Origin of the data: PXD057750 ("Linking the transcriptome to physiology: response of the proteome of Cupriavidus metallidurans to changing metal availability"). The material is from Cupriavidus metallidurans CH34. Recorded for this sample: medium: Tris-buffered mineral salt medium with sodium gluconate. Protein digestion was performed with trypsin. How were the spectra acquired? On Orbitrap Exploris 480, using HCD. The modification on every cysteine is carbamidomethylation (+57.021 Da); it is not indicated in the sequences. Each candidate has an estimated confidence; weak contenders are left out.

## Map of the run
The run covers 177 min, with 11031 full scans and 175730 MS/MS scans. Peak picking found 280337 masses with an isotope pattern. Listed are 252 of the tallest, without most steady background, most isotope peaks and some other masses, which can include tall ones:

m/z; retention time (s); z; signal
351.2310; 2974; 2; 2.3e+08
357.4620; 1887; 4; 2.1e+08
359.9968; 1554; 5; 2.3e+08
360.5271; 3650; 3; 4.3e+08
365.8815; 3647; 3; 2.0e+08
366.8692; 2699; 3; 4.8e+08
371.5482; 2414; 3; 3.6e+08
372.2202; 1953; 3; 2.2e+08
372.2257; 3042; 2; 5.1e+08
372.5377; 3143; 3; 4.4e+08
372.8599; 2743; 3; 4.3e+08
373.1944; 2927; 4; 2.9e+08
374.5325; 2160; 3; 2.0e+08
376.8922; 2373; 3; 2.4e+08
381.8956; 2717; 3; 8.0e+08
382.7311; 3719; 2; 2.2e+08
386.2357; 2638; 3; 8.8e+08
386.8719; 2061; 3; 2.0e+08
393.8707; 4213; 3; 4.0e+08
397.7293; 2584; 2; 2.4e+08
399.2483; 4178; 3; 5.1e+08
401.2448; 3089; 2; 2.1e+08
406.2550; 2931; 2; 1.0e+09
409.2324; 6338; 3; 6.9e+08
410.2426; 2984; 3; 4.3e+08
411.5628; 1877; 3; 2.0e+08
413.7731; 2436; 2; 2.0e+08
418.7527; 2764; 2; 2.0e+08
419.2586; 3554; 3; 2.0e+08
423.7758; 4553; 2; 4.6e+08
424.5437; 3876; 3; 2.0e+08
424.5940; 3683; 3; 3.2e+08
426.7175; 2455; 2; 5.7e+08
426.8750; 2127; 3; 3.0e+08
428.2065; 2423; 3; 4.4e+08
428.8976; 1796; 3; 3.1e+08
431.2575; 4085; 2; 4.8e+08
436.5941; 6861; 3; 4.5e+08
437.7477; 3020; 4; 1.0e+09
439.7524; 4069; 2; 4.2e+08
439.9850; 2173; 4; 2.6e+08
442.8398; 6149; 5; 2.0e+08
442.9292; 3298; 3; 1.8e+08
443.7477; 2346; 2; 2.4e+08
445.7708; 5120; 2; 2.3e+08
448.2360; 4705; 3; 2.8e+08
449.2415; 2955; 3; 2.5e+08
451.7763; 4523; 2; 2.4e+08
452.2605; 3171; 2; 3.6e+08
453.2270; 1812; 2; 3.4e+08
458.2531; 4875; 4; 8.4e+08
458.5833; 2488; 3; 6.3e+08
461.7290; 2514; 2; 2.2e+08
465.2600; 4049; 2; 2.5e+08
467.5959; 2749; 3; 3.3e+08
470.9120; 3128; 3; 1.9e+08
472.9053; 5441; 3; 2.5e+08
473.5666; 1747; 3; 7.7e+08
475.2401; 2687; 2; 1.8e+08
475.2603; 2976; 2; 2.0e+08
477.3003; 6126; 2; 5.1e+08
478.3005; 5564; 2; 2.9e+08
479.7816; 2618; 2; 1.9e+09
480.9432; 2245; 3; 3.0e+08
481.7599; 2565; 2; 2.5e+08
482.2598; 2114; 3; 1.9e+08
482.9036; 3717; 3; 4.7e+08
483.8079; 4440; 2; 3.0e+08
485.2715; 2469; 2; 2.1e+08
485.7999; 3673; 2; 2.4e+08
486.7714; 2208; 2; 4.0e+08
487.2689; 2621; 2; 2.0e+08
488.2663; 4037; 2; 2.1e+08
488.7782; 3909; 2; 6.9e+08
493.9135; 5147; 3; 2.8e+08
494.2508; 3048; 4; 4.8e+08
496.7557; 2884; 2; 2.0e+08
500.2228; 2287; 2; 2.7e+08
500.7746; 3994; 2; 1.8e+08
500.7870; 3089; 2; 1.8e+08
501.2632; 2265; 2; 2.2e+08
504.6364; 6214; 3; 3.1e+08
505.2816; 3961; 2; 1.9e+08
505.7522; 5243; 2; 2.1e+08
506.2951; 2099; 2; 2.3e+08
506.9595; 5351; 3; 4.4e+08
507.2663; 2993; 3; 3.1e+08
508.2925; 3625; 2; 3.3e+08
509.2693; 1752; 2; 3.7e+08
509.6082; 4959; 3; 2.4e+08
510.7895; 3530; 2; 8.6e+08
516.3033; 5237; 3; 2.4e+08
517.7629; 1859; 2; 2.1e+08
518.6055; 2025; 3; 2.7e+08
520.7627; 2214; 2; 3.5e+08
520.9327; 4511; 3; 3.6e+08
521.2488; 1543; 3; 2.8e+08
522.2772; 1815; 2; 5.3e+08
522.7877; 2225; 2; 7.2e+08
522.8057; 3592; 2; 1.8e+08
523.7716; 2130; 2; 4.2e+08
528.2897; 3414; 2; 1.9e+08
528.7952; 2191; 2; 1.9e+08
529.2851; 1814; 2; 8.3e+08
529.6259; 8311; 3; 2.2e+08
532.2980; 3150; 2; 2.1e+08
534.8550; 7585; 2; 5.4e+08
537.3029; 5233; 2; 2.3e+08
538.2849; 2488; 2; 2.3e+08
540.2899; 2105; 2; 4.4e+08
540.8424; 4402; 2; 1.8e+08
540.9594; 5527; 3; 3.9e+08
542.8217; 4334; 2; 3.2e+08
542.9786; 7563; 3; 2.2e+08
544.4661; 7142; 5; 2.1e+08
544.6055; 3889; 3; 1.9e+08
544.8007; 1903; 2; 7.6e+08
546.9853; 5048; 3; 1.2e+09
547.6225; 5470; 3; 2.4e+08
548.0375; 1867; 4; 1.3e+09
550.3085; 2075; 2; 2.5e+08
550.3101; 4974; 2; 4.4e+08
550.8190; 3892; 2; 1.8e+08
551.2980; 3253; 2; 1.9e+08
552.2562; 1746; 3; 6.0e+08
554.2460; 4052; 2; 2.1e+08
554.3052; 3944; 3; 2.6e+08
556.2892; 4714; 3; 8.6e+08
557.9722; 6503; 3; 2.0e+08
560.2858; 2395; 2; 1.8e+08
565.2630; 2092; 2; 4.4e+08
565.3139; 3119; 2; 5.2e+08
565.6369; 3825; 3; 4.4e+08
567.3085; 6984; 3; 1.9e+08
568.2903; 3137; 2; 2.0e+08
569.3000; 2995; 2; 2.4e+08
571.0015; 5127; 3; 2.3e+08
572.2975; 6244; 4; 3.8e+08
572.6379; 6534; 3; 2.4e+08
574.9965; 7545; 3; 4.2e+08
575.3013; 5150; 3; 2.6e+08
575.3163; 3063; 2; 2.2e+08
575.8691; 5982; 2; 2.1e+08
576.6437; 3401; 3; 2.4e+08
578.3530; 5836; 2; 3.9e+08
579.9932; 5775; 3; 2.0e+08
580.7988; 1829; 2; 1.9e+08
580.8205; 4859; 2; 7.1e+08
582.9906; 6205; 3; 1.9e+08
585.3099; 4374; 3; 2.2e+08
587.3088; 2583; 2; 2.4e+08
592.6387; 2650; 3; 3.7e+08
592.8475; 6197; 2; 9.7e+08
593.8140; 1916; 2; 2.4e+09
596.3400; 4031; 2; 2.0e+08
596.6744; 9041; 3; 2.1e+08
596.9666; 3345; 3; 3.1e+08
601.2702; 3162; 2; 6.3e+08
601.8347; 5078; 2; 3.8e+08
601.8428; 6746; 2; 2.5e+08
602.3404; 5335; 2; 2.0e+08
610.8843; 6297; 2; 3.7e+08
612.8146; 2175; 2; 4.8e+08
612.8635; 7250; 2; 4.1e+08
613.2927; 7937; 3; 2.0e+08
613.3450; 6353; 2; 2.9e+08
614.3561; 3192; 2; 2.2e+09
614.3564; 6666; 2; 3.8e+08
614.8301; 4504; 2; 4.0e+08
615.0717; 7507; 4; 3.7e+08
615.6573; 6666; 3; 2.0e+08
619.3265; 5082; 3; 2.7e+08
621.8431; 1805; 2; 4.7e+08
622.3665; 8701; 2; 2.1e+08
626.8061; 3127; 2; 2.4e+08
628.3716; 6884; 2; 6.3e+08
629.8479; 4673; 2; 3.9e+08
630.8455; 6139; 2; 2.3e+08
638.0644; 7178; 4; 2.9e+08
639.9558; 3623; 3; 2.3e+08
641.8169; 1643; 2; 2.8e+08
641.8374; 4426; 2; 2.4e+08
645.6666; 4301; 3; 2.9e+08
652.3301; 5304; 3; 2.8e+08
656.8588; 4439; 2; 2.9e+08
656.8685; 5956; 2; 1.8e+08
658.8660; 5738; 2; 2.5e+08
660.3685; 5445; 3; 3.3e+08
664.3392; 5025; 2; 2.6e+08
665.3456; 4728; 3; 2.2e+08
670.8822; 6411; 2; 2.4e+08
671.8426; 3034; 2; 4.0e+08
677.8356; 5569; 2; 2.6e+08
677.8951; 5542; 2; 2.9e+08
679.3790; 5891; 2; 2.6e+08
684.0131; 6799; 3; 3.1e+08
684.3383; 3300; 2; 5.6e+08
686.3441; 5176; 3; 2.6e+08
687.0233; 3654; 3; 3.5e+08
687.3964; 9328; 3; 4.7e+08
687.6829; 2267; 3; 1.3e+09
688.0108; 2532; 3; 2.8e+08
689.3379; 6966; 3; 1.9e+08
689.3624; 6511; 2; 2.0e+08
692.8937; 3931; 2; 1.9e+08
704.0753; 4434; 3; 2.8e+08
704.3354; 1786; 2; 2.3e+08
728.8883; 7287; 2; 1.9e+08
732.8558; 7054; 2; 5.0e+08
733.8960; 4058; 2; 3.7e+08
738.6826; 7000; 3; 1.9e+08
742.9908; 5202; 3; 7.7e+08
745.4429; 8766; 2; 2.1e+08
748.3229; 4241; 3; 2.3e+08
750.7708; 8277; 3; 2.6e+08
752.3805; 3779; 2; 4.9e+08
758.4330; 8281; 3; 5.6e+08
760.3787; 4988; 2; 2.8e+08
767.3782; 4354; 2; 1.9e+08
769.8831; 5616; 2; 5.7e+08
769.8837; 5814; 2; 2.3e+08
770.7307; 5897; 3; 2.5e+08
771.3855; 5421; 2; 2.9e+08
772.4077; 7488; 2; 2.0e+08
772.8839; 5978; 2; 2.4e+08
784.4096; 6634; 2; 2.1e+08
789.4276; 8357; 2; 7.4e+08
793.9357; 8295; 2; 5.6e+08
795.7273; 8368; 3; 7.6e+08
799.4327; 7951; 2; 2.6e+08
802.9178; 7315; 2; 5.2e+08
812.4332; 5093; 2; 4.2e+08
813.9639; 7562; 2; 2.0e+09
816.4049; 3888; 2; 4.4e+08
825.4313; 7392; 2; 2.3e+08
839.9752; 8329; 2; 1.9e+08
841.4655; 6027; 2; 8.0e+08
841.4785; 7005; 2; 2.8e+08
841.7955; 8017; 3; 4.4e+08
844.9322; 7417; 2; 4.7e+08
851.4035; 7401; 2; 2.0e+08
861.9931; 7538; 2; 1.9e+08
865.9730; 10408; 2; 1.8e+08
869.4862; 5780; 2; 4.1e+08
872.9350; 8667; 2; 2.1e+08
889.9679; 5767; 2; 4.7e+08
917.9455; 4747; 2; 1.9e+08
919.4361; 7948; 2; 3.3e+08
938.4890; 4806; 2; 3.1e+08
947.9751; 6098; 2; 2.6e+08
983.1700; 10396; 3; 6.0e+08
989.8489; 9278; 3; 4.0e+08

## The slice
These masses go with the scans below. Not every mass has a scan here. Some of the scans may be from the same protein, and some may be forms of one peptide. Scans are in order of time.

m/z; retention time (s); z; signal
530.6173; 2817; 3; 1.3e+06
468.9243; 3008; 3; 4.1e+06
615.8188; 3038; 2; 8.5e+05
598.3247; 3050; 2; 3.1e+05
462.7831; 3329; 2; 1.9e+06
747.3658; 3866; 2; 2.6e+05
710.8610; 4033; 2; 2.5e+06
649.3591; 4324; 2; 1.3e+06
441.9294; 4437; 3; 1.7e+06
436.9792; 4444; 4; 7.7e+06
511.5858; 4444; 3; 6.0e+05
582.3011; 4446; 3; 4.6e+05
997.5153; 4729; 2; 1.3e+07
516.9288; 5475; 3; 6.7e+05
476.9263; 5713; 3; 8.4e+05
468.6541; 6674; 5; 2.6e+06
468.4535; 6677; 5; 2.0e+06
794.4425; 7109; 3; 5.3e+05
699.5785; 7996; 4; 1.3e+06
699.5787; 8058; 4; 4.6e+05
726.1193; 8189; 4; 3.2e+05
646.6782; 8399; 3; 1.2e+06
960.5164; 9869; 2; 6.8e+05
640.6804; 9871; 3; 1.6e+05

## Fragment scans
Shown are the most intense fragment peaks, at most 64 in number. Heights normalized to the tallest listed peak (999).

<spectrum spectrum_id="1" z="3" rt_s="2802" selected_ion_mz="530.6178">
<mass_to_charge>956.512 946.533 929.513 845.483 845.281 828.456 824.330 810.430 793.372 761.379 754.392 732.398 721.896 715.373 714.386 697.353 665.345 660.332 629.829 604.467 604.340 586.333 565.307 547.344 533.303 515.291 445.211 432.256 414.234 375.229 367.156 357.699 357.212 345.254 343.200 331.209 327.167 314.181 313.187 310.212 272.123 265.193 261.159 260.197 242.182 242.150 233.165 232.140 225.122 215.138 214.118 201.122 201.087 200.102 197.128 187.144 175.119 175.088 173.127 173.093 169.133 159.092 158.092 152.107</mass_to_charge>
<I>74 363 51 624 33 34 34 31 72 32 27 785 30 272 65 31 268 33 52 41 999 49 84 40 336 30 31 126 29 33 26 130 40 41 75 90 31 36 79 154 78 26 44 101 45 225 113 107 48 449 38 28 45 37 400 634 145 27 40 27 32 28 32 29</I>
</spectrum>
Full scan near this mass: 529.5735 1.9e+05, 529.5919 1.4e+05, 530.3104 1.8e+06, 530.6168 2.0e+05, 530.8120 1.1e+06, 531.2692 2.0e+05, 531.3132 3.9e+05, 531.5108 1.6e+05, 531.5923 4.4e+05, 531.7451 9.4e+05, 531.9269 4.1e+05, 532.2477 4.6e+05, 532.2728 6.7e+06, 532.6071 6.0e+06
Likeliest peptide: FLAESASLGTNRPAR - fairly confident, 90%
From: Iron ABC transporter periplasmic solute-binding protein (Rmet_3586, Q1LHB8)
Explained peaks: 158.092 [y1-NH3] | 175.119 [y1] | 233.165 [a2] | 261.159 [b2] | 357.699 [y6++] | 565.307 [y11++] | 629.829 [y12++] | 665.345 [y13++] | 721.896 [y14++] | 754.392 [y7-NH3]
Probably co-isolated: ITLQATTVGR, charge 2, m/z 530.31; its peaks: 215.138 [b2] | 232.140 [y2] | 331.209 [y3] | 432.256 [y4] | 533.303 [y5] | 604.340 [y6] | 732.398 [y7] | 845.483 [y8] | 946.533 [y9]

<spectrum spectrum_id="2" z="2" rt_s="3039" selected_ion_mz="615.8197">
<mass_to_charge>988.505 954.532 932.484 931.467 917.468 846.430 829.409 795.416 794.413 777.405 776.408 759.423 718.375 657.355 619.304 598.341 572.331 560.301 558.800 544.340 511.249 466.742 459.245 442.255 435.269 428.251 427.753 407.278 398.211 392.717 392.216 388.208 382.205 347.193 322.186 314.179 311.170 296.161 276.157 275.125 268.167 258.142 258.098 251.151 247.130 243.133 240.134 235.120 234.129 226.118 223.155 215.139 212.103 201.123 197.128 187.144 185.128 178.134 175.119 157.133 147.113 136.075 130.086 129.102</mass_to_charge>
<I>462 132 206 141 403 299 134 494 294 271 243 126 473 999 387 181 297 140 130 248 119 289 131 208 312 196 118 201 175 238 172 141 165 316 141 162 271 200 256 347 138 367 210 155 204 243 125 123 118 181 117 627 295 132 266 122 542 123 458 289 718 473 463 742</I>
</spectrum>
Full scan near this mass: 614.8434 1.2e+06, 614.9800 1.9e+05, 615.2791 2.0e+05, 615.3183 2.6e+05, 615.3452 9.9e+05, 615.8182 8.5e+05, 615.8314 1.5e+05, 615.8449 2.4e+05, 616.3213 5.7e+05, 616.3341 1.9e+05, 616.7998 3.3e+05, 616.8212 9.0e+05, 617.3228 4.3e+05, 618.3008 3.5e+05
Likeliest peptide: ELAAQVEESVR - confident, 99%
From: ATP-dependent RNA helicase RhlE (rhlE1, Q1LR84)
Explained peaks: 175.119 [y1] | 215.139 [a2] | 243.133 [b2] | 296.161 [b3-H2O] | 619.304 [y5] | 718.375 [y6] | 829.409 [y7-NH3] | 846.430 [y7] | 917.468 [y8] | 988.505 [y9]

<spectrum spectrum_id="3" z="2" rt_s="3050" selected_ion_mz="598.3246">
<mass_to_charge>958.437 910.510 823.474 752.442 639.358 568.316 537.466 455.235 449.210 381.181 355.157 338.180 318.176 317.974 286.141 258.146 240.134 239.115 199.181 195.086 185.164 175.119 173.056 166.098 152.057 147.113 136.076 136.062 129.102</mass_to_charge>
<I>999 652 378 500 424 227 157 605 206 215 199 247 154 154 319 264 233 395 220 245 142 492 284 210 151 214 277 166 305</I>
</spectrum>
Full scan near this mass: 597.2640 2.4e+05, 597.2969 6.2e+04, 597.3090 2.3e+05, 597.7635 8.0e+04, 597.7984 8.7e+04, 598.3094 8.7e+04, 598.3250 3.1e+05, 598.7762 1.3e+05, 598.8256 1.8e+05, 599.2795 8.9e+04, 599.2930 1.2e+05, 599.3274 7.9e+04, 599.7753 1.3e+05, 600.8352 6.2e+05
Likeliest peptide: DGLSALAIHGNK - confident, 99%
From: ATP-dependent RNA helicase RhlE (rhlE1, Q1LR84)
Explained peaks: 129.102 [y1-H2O] | 147.113 [y1] | 173.056 [b2] | 195.086 [int. HG] | 258.146 [a3] | 286.141 [b3] | 318.176 [y3] | 355.157 [b4-H2O] | 455.235 [y4] | 568.316 [y5] | 639.358 [y6] | 752.442 [y7] | 823.474 [y8] | 910.510 [y9]

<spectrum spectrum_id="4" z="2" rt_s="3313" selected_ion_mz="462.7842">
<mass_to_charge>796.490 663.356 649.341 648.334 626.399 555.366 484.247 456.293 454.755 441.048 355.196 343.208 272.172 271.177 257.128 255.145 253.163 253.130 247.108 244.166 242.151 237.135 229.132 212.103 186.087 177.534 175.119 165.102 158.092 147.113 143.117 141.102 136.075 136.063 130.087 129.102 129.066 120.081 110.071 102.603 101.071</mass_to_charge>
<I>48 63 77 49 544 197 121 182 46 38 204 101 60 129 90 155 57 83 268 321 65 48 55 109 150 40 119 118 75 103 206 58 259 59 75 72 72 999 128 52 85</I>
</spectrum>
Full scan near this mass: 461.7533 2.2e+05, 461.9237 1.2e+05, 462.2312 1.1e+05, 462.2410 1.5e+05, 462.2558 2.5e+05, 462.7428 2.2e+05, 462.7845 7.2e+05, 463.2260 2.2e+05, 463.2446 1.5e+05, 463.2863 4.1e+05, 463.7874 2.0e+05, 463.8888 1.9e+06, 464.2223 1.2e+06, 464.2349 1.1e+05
Likeliest peptide: GAGIAVIAPR - confident, 99%
From: Iron ABC transporter periplasmic solute-binding protein (Rmet_3586, Q1LHB8)
Explained peaks: 101.071 [a2] | 129.066 [b2] | 158.092 [a3] | 175.119 [y1] | 186.087 [b3] | 242.151 [int. AGI] | 255.145 [y2-NH3] | 272.172 [y2] | 343.208 [y3] | 456.293 [y4] | 555.366 [y5] | 626.399 [y6]

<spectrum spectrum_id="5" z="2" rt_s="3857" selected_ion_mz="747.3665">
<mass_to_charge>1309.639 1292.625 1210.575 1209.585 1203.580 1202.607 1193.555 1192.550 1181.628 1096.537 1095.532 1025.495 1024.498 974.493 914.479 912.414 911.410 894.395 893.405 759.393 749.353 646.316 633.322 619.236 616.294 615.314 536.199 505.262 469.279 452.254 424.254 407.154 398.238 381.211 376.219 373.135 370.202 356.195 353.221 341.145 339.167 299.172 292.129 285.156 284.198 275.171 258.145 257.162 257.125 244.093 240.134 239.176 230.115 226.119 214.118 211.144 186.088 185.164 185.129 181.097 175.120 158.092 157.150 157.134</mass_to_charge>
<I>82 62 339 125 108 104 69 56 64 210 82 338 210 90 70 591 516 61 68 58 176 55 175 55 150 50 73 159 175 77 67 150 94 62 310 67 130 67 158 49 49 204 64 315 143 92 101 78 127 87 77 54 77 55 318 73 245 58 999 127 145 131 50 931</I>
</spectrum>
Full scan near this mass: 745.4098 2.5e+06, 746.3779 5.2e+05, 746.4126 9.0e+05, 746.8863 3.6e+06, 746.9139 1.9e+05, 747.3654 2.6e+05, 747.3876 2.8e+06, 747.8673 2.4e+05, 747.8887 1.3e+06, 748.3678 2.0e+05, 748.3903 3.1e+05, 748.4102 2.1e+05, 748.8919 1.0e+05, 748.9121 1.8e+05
Likeliest peptide: YQDLNTIELNDR - leaning, 80%
From: Iron ABC transporter periplasmic solute-binding protein (Rmet_3586, Q1LHB8), if the peptide is right
Explained peaks: 158.092 [y1-NH3] | 175.120 [y1] | 292.129 [b2] | 407.154 [b3] | 646.316 [y5] | 759.393 [y6] | 974.493 [y8] | 1202.607 [y10]
Probably co-isolated: ALVNAIYDQETQK, charge 2, m/z 746.89; its peaks: 185.129 [b2] | 275.171 [y2] | 284.198 [b3] | 376.219 [y3] | 398.238 [b4] | 469.279 [b5] | 505.262 [y4] | 633.322 [y5] | 911.410 [y7] | 1024.498 [y8] | 1095.532 [y9]

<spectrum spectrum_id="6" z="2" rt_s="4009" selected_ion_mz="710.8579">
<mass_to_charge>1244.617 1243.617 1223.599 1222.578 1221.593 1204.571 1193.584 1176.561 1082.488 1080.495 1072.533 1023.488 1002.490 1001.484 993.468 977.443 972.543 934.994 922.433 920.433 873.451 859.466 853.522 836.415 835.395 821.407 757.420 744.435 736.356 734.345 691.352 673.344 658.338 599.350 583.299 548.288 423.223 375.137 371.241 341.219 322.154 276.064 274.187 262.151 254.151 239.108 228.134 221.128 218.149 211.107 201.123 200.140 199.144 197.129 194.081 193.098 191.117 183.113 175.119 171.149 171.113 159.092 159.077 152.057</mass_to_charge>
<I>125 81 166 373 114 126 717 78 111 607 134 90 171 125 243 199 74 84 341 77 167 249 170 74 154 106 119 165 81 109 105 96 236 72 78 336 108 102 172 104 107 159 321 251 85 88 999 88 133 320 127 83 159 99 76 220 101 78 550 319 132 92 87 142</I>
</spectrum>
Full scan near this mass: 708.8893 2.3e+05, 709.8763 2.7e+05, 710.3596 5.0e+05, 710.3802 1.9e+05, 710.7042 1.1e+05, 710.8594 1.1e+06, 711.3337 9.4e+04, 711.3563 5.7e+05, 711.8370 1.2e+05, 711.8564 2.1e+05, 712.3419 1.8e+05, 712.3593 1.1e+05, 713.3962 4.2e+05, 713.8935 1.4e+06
Likeliest peptide: VQLSASTADMIER - confident, 99%
From: Iron ABC transporter periplasmic solute-binding protein (Rmet_3586, Q1LHB8)
Explained peaks: 175.119 [y1] | 200.140 [a2] | 211.107 [b2-NH3] | 228.134 [b2] | 341.219 [b3] | 548.288 [y4] | 734.345 [y6] | 835.395 [y7] | 922.433 [y8] | 993.468 [y9] | 1080.495 [y10] | 1176.561 [y11-NH3] | 1193.584 [y11]

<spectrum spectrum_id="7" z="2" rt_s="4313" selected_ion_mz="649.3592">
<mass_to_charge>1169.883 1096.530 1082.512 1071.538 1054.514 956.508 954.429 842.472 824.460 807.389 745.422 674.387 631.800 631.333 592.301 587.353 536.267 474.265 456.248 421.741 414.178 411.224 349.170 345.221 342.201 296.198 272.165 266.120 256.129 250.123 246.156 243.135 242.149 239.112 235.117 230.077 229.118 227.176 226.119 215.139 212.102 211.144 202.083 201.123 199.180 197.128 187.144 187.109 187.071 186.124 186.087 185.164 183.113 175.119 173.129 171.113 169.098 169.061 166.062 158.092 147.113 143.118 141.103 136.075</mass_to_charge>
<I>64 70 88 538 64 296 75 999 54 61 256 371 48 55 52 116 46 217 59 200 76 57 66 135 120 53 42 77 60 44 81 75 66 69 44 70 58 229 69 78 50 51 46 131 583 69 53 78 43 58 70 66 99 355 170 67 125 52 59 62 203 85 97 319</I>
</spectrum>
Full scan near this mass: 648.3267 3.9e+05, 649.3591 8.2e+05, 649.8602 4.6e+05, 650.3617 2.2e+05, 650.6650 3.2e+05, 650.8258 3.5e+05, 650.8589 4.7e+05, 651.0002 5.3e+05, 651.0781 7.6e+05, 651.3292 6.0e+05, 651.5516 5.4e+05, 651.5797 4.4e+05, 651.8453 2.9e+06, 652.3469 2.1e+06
Likeliest peptide: LLDNPASIEVAR - confident, 99%
From: ATP-dependent RNA helicase RhlE (rhlE1, Q1LR84)
Explained peaks: 141.103 [int. PA-CO] | 143.118 [int. VA-CO] | 158.092 [y1-NH3] | 169.098 [int. PA] | 171.113 [int. VA] | 173.129 [int. SI-CO] | 175.119 [y1] | 183.113 [int. SI-H2O] | 199.180 [a2] | 201.123 [int. SI] | 202.083 [int. DN-CO] | 212.102 [int. NP] | 215.139 [int. IE-CO] | 227.176 [b2] | 229.118 [int. LD] | 230.077 [int. DN] | 243.135 [int. IE] | 246.156 [y2] | 256.129 [int. PAS] | 342.201 [b3] | 345.221 [y3] | 421.741 [y8++] | 456.248 [b4] | 474.265 [y4] | 536.267 [y10++] | 587.353 [y5] | 674.387 [y6] | 745.422 [y7] | 824.460 [b8] | 842.472 [y8] | 956.508 [y9] | 1054.514 [y10-NH3] | 1071.538 [y10]

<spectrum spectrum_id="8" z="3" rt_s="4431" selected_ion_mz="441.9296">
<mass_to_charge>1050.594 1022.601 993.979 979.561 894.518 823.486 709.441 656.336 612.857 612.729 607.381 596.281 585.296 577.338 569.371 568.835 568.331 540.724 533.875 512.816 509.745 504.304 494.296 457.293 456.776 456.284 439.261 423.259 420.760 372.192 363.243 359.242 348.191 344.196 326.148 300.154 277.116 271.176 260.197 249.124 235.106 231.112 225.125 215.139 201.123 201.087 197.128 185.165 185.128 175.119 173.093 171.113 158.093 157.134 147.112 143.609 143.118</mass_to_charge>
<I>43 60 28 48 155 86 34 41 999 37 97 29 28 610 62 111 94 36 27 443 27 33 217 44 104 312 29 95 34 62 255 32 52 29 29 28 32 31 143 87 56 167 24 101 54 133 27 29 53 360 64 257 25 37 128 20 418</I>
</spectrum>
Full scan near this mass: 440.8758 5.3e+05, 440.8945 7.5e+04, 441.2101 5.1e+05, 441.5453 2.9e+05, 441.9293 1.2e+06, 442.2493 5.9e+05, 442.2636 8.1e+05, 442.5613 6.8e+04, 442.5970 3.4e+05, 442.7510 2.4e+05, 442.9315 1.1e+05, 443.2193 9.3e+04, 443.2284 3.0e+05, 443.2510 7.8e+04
Likeliest peptide: VAELADRLPALR - confident, 99%
From: Histidine triad (HIT) protein (Rmet_0368, Q1LRH2)
Explained peaks: 143.118 [a2] | 157.134 [int. LA-CO] | 158.093 [y1-NH3] | 171.113 [b2] | 173.093 [int. AE-CO] | 175.119 [y1] | 185.128 [int. LA] | 201.087 [int. AE] | 271.176 [y2-NH3] | 300.154 [b3] | 359.242 [y3] | 363.243 [y6++] | 420.760 [y7++] | 504.304 [y9-NH3++] | 512.816 [y9++] | 568.331 [y10-H2O++] | 568.835 [y10-H2O++ isotope] | 569.371 [y5] | 577.338 [y10++] | 612.857 [y11++] | 823.486 [y7-NH3] | 894.518 [y8-NH3]

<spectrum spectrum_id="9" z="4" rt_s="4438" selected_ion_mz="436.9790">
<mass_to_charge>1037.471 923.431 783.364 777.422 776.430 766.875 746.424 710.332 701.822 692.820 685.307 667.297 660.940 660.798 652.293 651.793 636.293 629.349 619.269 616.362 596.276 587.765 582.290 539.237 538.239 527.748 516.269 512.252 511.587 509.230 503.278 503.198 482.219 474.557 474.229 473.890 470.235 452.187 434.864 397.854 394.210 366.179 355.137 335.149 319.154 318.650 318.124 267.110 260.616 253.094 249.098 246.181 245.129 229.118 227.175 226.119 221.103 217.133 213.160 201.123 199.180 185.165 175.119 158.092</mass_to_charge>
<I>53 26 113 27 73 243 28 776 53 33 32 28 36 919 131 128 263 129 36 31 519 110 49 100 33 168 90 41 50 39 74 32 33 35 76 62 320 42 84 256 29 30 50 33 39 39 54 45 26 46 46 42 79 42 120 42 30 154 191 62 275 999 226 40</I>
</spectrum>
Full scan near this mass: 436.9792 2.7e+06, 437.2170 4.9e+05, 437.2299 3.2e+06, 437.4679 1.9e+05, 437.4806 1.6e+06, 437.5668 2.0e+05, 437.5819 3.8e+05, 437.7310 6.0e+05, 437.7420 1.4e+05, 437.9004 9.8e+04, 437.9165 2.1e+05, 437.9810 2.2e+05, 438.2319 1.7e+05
Likeliest peptide: VILVEHDRFPGFCR - confident, 99%
From: Histidine triad (HIT) protein (Rmet_0368, Q1LRH2)
Explained peaks: 158.092 [y1-NH3] | 175.119 [y1] | 185.165 [a2] | 199.180 [int. IL-CO] | 201.123 [int. VE-CO] | 213.160 [b2] | 217.133 [int. FP-CO] | 227.175 [int. IL] | 229.118 [int. VE] | 245.129 [int. FP] | 249.098 [int. EH-H2O] | 253.094 [int. HD] | 267.110 [int. EH] | 318.124 [y2-NH3] | 318.650 [y5++] | 335.149 [y2] | 366.179 [int. VEH] | 397.854 [y9+++] | 470.235 [y7++] | 473.890 [y11+++] | 474.229 [y11+++ isotope] | 482.219 [y3] | 511.587 [y12+++] | 527.748 [y8++] | 538.239 [int. EHDR] | 539.237 [y4] | 587.765 [y9-NH3++] | 596.276 [y9++] | 619.269 [y5-NH3] | 636.293 [y5] | 651.793 [y10-H2O++] | 652.293 [y10-H2O++ isotope] | 660.798 [y10++] | 701.822 [y11-NH3++] | 710.332 [y11++] | 766.875 [y12++] | 783.364 [y6] | 1037.471 [y8-NH3]

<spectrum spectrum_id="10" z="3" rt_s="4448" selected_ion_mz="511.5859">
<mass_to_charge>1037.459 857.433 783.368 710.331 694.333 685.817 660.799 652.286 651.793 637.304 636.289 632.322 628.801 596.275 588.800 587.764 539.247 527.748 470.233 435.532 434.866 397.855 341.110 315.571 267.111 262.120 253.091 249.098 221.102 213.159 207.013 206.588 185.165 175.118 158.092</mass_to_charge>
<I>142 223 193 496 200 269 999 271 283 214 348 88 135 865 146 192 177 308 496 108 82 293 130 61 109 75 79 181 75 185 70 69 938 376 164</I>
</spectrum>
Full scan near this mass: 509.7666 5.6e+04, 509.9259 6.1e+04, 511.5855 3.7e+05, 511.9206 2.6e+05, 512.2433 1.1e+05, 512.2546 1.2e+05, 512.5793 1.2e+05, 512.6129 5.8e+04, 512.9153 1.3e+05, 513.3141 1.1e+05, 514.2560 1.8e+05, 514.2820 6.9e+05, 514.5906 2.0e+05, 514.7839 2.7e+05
Against scan 9, the neutral mass is about 212.15 Da lighter. The two peak together, so the shorter may have broken off the longer in the ion source. Shared peaks include scan 9's y1, y5, y7++, y8++, y9++, y9+++, y10++ and y11++.
Likeliest peptide: LVEHDRFPGFCR - confident, 99%
From: Histidine triad (HIT) protein (Rmet_0368, Q1LRH2)
Explained peaks: 158.092 [y1-NH3] | 175.118 [y1] | 185.165 [a2] | 213.159 [b2] | 253.091 [int. HD] | 397.855 [y9+++] | 470.233 [y7++] | 527.748 [y8++] | 587.764 [y9-NH3++] | 596.275 [y9++] | 636.289 [y5] | 651.793 [y10-H2O++] | 652.286 [y10-NH3++] | 660.799 [y10++] | 710.331 [y11++] | 1037.459 [y8-NH3]

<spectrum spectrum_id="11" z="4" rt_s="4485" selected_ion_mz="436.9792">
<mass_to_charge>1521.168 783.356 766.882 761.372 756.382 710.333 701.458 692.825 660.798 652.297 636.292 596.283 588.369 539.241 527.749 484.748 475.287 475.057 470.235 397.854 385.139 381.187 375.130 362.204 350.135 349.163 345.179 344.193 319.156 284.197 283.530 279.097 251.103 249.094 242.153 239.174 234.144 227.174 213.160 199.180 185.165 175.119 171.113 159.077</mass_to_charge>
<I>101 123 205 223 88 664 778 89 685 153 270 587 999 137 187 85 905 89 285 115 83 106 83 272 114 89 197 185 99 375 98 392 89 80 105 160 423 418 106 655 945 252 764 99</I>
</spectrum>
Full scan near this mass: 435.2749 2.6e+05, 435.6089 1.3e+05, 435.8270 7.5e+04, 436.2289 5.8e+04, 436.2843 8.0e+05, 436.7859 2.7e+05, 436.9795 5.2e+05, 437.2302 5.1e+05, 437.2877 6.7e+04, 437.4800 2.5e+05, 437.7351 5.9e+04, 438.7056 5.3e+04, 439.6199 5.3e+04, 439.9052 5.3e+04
Same precursor as scan 9. Recurring here: scan 9's y6, y7++, y8++, y9++, y9+++, y10++, y11++ and y12++.
Likeliest peptide: VILVEHDRFPGFCR - confident, 99%
From: Histidine triad (HIT) protein (Rmet_0368, Q1LRH2)
Explained peaks: 175.119 [y1] | 185.165 [a2] | 213.160 [b2] | 397.854 [y9+++] | 470.235 [y7++] | 527.749 [y8++] | 539.241 [y4] | 596.283 [y9++] | 636.292 [y5] | 660.798 [y10++] | 710.333 [y11++] | 766.882 [y12++] | 783.356 [y6]
Probably co-isolated: GLLLLQSK, charge 2, m/z 436.28; its peaks: 171.113 [b2] | 234.144 [y2] | 284.197 [b3] | 362.204 [y3] | 475.287 [y4] | 588.369 [y5] | 701.458 [y6]

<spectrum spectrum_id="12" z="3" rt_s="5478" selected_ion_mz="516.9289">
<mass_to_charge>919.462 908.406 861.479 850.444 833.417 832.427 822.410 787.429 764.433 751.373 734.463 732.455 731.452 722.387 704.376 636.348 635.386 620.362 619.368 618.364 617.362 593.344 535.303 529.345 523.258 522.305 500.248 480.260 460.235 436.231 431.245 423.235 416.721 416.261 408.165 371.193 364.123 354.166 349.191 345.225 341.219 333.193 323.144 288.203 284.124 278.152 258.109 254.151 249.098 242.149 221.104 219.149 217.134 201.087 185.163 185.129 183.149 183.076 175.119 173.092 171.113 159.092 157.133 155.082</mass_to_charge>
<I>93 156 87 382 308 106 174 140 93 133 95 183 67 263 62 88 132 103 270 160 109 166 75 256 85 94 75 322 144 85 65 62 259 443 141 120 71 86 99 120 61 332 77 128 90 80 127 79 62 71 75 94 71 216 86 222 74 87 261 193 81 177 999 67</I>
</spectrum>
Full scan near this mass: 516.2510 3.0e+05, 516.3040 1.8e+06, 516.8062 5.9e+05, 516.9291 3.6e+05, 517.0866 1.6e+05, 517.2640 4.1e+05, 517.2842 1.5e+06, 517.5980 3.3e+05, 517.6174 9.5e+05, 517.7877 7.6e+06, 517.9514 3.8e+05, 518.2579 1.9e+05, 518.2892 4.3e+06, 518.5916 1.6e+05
Likeliest peptide: (pyro)-QHDWHQVLVFTR - fairly confident, 90%
From: ATP-dependent RNA helicase RhlE (rhlE1, Q1LR84)
Explained peaks: 159.092 [imm(W)] | 175.119 [y1] | 221.104 [a2] | 249.098 [b2] | 364.123 [b3] | 408.165 [b6++] | 423.235 [y3] | 522.305 [y4] | 618.364 [y5-NH3] | 635.386 [y5]
Probably co-isolated: GQHLVEEDLLAAVR, charge 3, m/z 517.28; its peaks: 323.144 [b3] | 345.225 [y3] | 416.261 [y4] | 436.231 [b4] | 529.345 [y5] | 908.406 [b8]

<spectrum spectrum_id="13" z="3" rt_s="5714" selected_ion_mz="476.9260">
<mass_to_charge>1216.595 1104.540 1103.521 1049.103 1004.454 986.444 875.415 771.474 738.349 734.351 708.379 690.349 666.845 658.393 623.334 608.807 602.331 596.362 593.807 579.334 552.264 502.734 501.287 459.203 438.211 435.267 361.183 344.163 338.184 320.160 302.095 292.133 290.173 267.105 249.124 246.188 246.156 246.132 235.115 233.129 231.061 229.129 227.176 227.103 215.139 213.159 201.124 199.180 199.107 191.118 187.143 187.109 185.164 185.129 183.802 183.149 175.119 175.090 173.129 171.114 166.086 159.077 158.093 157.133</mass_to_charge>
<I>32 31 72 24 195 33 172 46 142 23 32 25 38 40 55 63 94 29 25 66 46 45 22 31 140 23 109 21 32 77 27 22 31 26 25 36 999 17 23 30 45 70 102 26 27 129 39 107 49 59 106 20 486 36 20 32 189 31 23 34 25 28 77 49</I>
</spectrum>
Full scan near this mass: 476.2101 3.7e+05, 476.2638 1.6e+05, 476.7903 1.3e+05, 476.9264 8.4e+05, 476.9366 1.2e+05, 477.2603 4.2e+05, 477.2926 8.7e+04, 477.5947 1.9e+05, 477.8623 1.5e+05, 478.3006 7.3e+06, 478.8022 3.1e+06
Compared with scan 9, the neutral mass is about 316.13 Da lighter. Recurring here: scan 9's b2. Moved by the same mass, divided by the ion's charge: that scan's y3 to 166.086 (y1 here), y5 to 320.160 (y3 here), y9++ to 438.211 (y7++ here), y10++ to 502.734 (y8++ here), y11++ to 552.264 (y9++ here).
Likeliest peptide: VILVEHDRFPGF - confident, 99%
From: Histidine triad (HIT) protein (Rmet_0368, Q1LRH2)
Explained peaks: 166.086 [y1] | 185.164 [a2] | 213.159 [b2] | 320.160 [y3] | 438.211 [y7++] | 502.734 [y8++] | 552.264 [y9++] | 608.807 [y10++] | 623.334 [y5] | 738.349 [y6] | 875.415 [y7] | 986.444 [y8-H2O] | 1004.454 [y8] | 1103.521 [y9] | 1216.595 [y10]

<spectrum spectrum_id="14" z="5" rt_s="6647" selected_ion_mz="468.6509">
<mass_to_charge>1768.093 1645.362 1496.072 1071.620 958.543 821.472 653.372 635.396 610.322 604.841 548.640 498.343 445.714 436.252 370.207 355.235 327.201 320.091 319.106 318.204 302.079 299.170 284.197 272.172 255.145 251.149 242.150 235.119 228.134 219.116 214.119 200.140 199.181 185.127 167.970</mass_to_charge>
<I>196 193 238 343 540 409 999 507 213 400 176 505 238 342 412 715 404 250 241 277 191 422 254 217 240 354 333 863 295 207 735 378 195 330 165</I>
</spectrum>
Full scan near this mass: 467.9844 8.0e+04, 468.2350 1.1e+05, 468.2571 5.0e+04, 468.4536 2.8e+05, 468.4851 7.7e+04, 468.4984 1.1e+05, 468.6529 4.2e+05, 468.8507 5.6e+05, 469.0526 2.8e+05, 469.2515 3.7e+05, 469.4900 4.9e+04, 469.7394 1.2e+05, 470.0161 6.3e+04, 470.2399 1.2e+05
Likeliest peptide: VNLAAFGN(deam)M(ox)VPHLHWHIIPR - fairly confident, 90%
From: Histidine triad (HIT) protein (Rmet_0368, Q1LRH2)
Explained peaks: 185.127 [int. LA] | 200.140 [int. NL-CO] | 214.119 [b2] | 228.134 [int. NL] | 235.119 [int. PH] | 251.149 [int. HL] | 255.145 [y2-NH3] | 272.172 [y2] | 299.170 [int. NLA] | 318.204 [y5++] | 320.091 [int. GN(deam)M(ox)] | 327.201 [b3] | 370.207 [int. NLAA] | 498.343 [y4] | 604.841 [y9++] | 635.396 [y5] | 653.372 [y10++] | 821.472 [y6] | 958.543 [y7] | 1071.620 [y8]

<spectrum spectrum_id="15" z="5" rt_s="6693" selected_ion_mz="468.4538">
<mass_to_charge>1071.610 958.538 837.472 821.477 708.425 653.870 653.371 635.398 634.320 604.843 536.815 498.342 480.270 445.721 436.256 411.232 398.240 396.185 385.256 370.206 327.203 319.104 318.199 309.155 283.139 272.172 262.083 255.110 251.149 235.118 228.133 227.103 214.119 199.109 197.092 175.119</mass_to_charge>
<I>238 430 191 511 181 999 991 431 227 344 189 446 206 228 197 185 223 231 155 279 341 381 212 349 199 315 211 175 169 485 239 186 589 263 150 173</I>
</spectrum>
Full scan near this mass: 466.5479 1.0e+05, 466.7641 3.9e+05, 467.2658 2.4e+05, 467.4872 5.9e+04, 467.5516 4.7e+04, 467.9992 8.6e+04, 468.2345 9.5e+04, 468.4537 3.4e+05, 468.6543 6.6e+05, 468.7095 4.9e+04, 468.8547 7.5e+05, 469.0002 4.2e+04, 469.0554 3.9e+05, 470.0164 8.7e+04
Compared with scan 14, the neutral mass is about 0.99 Da lighter. The peaks in common include that scan's y4, y5, y5++, y6, y7, y8, y9++ and y10++.
Likeliest peptide: VNLAAFGNM(ox)VPHLHWHIIPR - confident, 99%
From: Histidine triad (HIT) protein (Rmet_0368, Q1LRH2)
Explained peaks: 175.119 [y1] | 197.092 [b2-NH3] | 214.119 [b2] | 228.133 [int. NL] | 235.118 [int. PH] | 251.149 [int. HL] | 272.172 [y2] | 318.199 [y5++] | 319.104 [int. GNM(ox)] | 327.203 [b3] | 370.206 [int. NLAA] | 385.256 [y3] | 398.240 [b4] | 498.342 [y4] | 604.843 [y9++] | 634.320 [b12++] | 635.398 [y5] | 653.371 [y10++] | 653.870 [y10++ isotope] | 821.477 [y6] | 958.538 [y7] | 1071.610 [y8]

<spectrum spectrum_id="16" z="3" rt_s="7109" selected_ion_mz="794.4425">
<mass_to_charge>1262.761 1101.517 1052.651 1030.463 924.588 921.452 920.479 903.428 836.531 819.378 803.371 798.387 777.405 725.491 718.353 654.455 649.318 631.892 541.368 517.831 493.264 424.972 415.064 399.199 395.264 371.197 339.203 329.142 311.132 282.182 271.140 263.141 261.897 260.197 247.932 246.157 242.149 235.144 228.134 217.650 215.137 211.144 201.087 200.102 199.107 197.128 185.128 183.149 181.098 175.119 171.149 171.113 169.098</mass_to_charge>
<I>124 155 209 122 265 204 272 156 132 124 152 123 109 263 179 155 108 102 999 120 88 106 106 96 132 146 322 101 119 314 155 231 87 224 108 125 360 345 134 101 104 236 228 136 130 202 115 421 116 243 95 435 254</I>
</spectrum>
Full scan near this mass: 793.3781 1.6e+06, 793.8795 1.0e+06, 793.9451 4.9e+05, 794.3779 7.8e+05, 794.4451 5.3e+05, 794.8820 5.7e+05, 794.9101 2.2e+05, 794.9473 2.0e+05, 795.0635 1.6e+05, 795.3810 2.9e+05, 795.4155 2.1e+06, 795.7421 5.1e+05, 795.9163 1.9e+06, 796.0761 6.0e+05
Likeliest peptide: AVAEQGYTTPTPIQAQAIPAILK - fairly confident, 90%
From: ATP-dependent RNA helicase RhlE (rhlE1, Q1LR84)
Explained peaks: 171.113 [b2] | 242.149 [b3] | 260.197 [y2] | 271.140 [int. AQA] | 282.182 [int. AIP] | 339.203 [int. PIQ] | 371.197 [b4] | 395.264 [int. IPAI] | 399.199 [int. QAQA] | 541.368 [y5] | 631.892 [y12++] | 654.455 [y6] | 725.491 [y7] | 803.371 [b8-NH3] | 836.531 [y8-NH3] | 903.428 [b9-H2O] | 924.588 [y9] | 1052.651 [y10] | 1101.517 [b11-H2O] | 1262.761 [y12]

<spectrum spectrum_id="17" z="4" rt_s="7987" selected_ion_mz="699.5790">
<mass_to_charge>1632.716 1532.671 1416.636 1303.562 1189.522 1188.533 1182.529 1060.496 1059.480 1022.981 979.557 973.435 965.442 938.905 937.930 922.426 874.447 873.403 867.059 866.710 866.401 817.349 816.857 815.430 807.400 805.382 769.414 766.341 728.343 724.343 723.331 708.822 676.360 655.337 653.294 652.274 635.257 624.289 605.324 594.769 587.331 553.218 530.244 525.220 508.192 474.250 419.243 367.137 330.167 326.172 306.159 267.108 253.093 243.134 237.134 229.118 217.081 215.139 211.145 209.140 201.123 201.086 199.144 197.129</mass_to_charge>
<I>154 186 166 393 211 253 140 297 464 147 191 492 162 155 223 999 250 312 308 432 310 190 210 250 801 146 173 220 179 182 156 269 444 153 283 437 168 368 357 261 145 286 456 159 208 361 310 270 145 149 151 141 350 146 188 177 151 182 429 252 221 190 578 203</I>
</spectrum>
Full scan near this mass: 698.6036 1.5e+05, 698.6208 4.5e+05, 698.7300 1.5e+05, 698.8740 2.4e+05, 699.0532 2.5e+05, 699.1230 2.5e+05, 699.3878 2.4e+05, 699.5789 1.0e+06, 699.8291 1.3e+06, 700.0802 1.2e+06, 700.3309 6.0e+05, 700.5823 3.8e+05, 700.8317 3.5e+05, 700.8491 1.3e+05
Likeliest peptide: VVWNDHVAELTDLDEHDMAWLMR - confident, 99%
From: Histidine triad (HIT) protein (Rmet_0368, Q1LRH2)
Explained peaks: 197.129 [int. LT-H2O] | 199.144 [b2] | 201.086 [int. AE] | 201.123 [int. DL-CO] | 209.140 [int. HV-CO] | 215.139 [int. LT] | 217.081 [int. TD] | 229.118 [int. DL] | 237.134 [int. HV] | 243.134 [int. EL] | 253.093 [int. DH] | 267.108 [int. EH] | 306.159 [y2] | 330.167 [y5-NH3++] | 367.137 [int. NDH] | 419.243 [y3] | 530.244 [y8++] | 553.218 [int. WNDH] | 594.769 [y9++] | 605.324 [y4] | 652.274 [y10++] | 676.360 [y5] | 708.822 [y11++] | 766.341 [y12++] | 807.400 [y6] | 816.857 [y13++] | 866.401 [y21+++] | 873.403 [y14++] | 922.426 [y7] | 937.930 [y15++] | 973.435 [y16++] | 1022.981 [y17++] | 1059.480 [y8] | 1188.533 [y9] | 1303.562 [y10] | 1416.636 [y11] | 1632.716 [y13]

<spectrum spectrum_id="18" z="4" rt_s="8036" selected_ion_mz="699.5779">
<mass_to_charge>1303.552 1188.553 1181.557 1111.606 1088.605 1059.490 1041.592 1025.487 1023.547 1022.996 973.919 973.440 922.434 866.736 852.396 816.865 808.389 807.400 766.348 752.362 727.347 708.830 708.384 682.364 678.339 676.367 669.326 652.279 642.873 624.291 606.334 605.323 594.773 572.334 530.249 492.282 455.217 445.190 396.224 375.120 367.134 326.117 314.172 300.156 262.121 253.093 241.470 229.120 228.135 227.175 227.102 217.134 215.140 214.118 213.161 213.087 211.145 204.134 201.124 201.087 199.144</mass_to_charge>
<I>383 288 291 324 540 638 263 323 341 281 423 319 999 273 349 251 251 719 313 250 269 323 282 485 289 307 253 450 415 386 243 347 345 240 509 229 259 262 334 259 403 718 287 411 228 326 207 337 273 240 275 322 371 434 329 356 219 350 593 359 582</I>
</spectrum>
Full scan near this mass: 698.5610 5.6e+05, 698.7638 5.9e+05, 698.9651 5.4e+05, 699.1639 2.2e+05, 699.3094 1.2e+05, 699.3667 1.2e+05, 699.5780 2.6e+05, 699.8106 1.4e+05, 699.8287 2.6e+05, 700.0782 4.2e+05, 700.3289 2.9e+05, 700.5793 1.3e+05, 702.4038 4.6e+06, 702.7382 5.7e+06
The same precursor as scan 17. Shared peaks include scan 17's y9++, y10, y10++, y11++, y12++, y13++, y16++ and y17++.
Likeliest peptide: VVWNDHVAELTDLDEHDMAWLMR - confident, 99%
From: Histidine triad (HIT) protein (Rmet_0368, Q1LRH2)
Explained peaks: 199.144 [b2] | 300.156 [int. VAE] | 314.172 [int. AEL] | 530.249 [y8++] | 594.773 [y9++] | 605.323 [y4] | 652.279 [y10++] | 676.367 [y5] | 708.830 [y11++] | 766.348 [y12++] | 807.400 [y6] | 816.865 [y13++] | 922.434 [y7] | 973.440 [y16++] | 1022.996 [y17++] | 1059.490 [y8] | 1303.552 [y10]

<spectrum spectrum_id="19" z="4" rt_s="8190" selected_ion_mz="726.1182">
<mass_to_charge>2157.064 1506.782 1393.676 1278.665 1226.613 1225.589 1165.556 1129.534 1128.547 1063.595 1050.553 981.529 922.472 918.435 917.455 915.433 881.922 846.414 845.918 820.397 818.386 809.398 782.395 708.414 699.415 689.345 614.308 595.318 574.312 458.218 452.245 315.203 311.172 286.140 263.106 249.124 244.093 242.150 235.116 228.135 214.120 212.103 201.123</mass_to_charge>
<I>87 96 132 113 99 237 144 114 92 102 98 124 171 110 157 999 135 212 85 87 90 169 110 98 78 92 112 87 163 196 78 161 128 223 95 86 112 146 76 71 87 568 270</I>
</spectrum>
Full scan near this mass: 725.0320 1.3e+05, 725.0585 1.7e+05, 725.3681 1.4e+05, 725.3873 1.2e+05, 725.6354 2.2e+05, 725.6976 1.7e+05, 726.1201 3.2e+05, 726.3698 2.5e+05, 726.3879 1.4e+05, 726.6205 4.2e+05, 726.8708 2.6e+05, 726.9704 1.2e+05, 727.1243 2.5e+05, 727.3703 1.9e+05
Likeliest peptide: GIDIDQLPHVVNFDLPNVPEDYVHR - fairly confident, 90%
From: ATP-dependent RNA helicase RhlE (rhlE1, Q1LR84)
Explained peaks: 286.140 [b3] | 311.172 [int. PNV] | 458.218 [y7++] | 574.312 [y4] | 689.345 [y5] | 782.395 [b14++] | 818.386 [y6] | 915.433 [y7] | 1128.547 [y9] | 1225.589 [y10]

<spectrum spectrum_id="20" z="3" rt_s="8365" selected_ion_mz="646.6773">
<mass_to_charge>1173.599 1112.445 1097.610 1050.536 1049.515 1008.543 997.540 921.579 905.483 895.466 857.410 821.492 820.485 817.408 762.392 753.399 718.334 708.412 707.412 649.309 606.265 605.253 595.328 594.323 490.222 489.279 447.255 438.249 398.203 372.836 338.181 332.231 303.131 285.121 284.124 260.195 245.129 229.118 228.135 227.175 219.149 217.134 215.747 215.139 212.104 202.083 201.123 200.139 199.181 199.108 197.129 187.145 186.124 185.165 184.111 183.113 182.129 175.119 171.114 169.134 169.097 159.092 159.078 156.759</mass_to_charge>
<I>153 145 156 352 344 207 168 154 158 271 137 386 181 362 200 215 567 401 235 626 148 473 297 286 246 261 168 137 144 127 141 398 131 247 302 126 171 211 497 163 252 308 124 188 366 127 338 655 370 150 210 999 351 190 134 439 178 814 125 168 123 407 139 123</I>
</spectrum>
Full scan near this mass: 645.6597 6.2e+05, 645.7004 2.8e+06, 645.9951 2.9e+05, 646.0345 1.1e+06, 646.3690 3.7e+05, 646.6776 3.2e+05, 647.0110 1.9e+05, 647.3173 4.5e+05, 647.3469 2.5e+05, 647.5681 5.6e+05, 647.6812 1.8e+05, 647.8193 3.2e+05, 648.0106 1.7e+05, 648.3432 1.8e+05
Likeliest peptide: TIDLSHVELLVLDEADR - confident, 99%
From: ATP-dependent RNA helicase RhlE (rhlE1, Q1LR84)
Explained peaks: 175.119 [y1] | 187.145 [a2] | 197.129 [b2-H2O] | 215.139 [b2] | 303.131 [y5++] | 338.181 [int. LSH] | 490.222 [y4] | 605.253 [y5] | 718.334 [y6] | 817.408 [y7] | 895.466 [b8] | 1008.543 [b9]

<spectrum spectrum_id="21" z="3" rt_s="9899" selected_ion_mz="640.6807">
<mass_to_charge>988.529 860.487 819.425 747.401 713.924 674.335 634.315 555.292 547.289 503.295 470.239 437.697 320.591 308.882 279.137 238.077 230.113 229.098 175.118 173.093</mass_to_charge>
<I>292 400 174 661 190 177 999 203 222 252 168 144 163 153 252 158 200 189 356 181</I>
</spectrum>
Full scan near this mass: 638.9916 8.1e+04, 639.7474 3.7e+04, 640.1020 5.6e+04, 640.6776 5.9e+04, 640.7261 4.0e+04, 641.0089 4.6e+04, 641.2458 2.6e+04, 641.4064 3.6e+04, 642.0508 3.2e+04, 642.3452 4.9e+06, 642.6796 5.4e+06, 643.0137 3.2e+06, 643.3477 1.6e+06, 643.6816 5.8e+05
Likeliest peptide: TAGFTLPMLQLLSETAAR - fairly confident, 90%
From: ATP-dependent RNA helicase RhlE (rhlE1, Q1LR84)
Explained peaks: 173.093 [b2] | 175.118 [y1] | 229.098 [int. PM] | 230.113 [b3] | 547.289 [y5] | 634.315 [y6] | 747.401 [y7] | 860.487 [y8] | 988.529 [y9]

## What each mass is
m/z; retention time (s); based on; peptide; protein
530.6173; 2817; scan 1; FLAESASLGTNRPAR; Iron ABC transporter periplasmic solute-binding protein (Q1LHB8)
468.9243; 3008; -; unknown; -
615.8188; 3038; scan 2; ELAAQVEESVR; rhlE1
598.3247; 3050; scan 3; DGLSALAIHGNK; rhlE1
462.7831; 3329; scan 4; GAGIAVIAPR; Iron ABC transporter periplasmic solute-binding protein (Q1LHB8)
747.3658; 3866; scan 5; YQDLNTIELNDR (uncertain); Iron ABC transporter periplasmic solute-binding protein (Q1LHB8), if the peptide is right
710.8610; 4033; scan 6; VQLSASTADMIER; Iron ABC transporter periplasmic solute-binding protein (Q1LHB8)
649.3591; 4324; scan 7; LLDNPASIEVAR; rhlE1
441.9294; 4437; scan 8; VAELADRLPALR; Histidine triad (HIT) protein (Q1LRH2)
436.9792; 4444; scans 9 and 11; VILVEHDRFPGFCR; Histidine triad (HIT) protein (Q1LRH2)
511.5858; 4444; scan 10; LVEHDRFPGFCR; Histidine triad (HIT) protein (Q1LRH2)
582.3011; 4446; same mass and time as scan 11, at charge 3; VILVEHDRFPGFCR; Histidine triad (HIT) protein (Q1LRH2)
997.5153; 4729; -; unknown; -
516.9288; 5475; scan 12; (pyro)-QHDWHQVLVFTR; rhlE1
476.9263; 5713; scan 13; VILVEHDRFPGF; Histidine triad (HIT) protein (Q1LRH2)
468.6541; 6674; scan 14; VNLAAFGN(deam)M(ox)VPHLHWHIIPR; Histidine triad (HIT) protein (Q1LRH2)
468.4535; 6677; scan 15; VNLAAFGNM(ox)VPHLHWHIIPR; Histidine triad (HIT) protein (Q1LRH2)
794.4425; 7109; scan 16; AVAEQGYTTPTPIQAQAIPAILK; rhlE1
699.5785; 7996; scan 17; VVWNDHVAELTDLDEHDMAWLMR; Histidine triad (HIT) protein (Q1LRH2)
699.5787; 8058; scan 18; VVWNDHVAELTDLDEHDMAWLMR; Histidine triad (HIT) protein (Q1LRH2)
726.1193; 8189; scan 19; GIDIDQLPHVVNFDLPNVPEDYVHR; rhlE1
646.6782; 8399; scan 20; TIDLSHVELLVLDEADR; rhlE1
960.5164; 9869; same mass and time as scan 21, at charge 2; TAGFTLPMLQLLSETAAR; rhlE1
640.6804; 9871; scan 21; TAGFTLPMLQLLSETAAR; rhlE1

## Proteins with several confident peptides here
- Scans 1, 4 and 6: 3 peptides of Iron ABC transporter periplasmic solute-binding protein (Rmet_3586, Q1LHB8). These scans cover residues 85-99, 226-238 and 262-271 of its 371 residues. Scan 5 may belong here too.
- Scans 2, 3, 7, 12, 16, 19, 20 and 21: 8 peptides of ATP-dependent RNA helicase RhlE (rhlE1, Q1LR84). These scans cover residues 15-37, 52-69, 93-103, 151-167, 208-219, 249-260, 275-286 and 315-339 of its 540 residues.
- Scans 8, 9, 10, 11, 13, 14, 15, 17 and 18: 6 peptides of Histidine triad (HIT) protein (Rmet_0368, Q1LRH2). These scans cover residues 26-62, 80-99 and 123-134 of its 144 residues.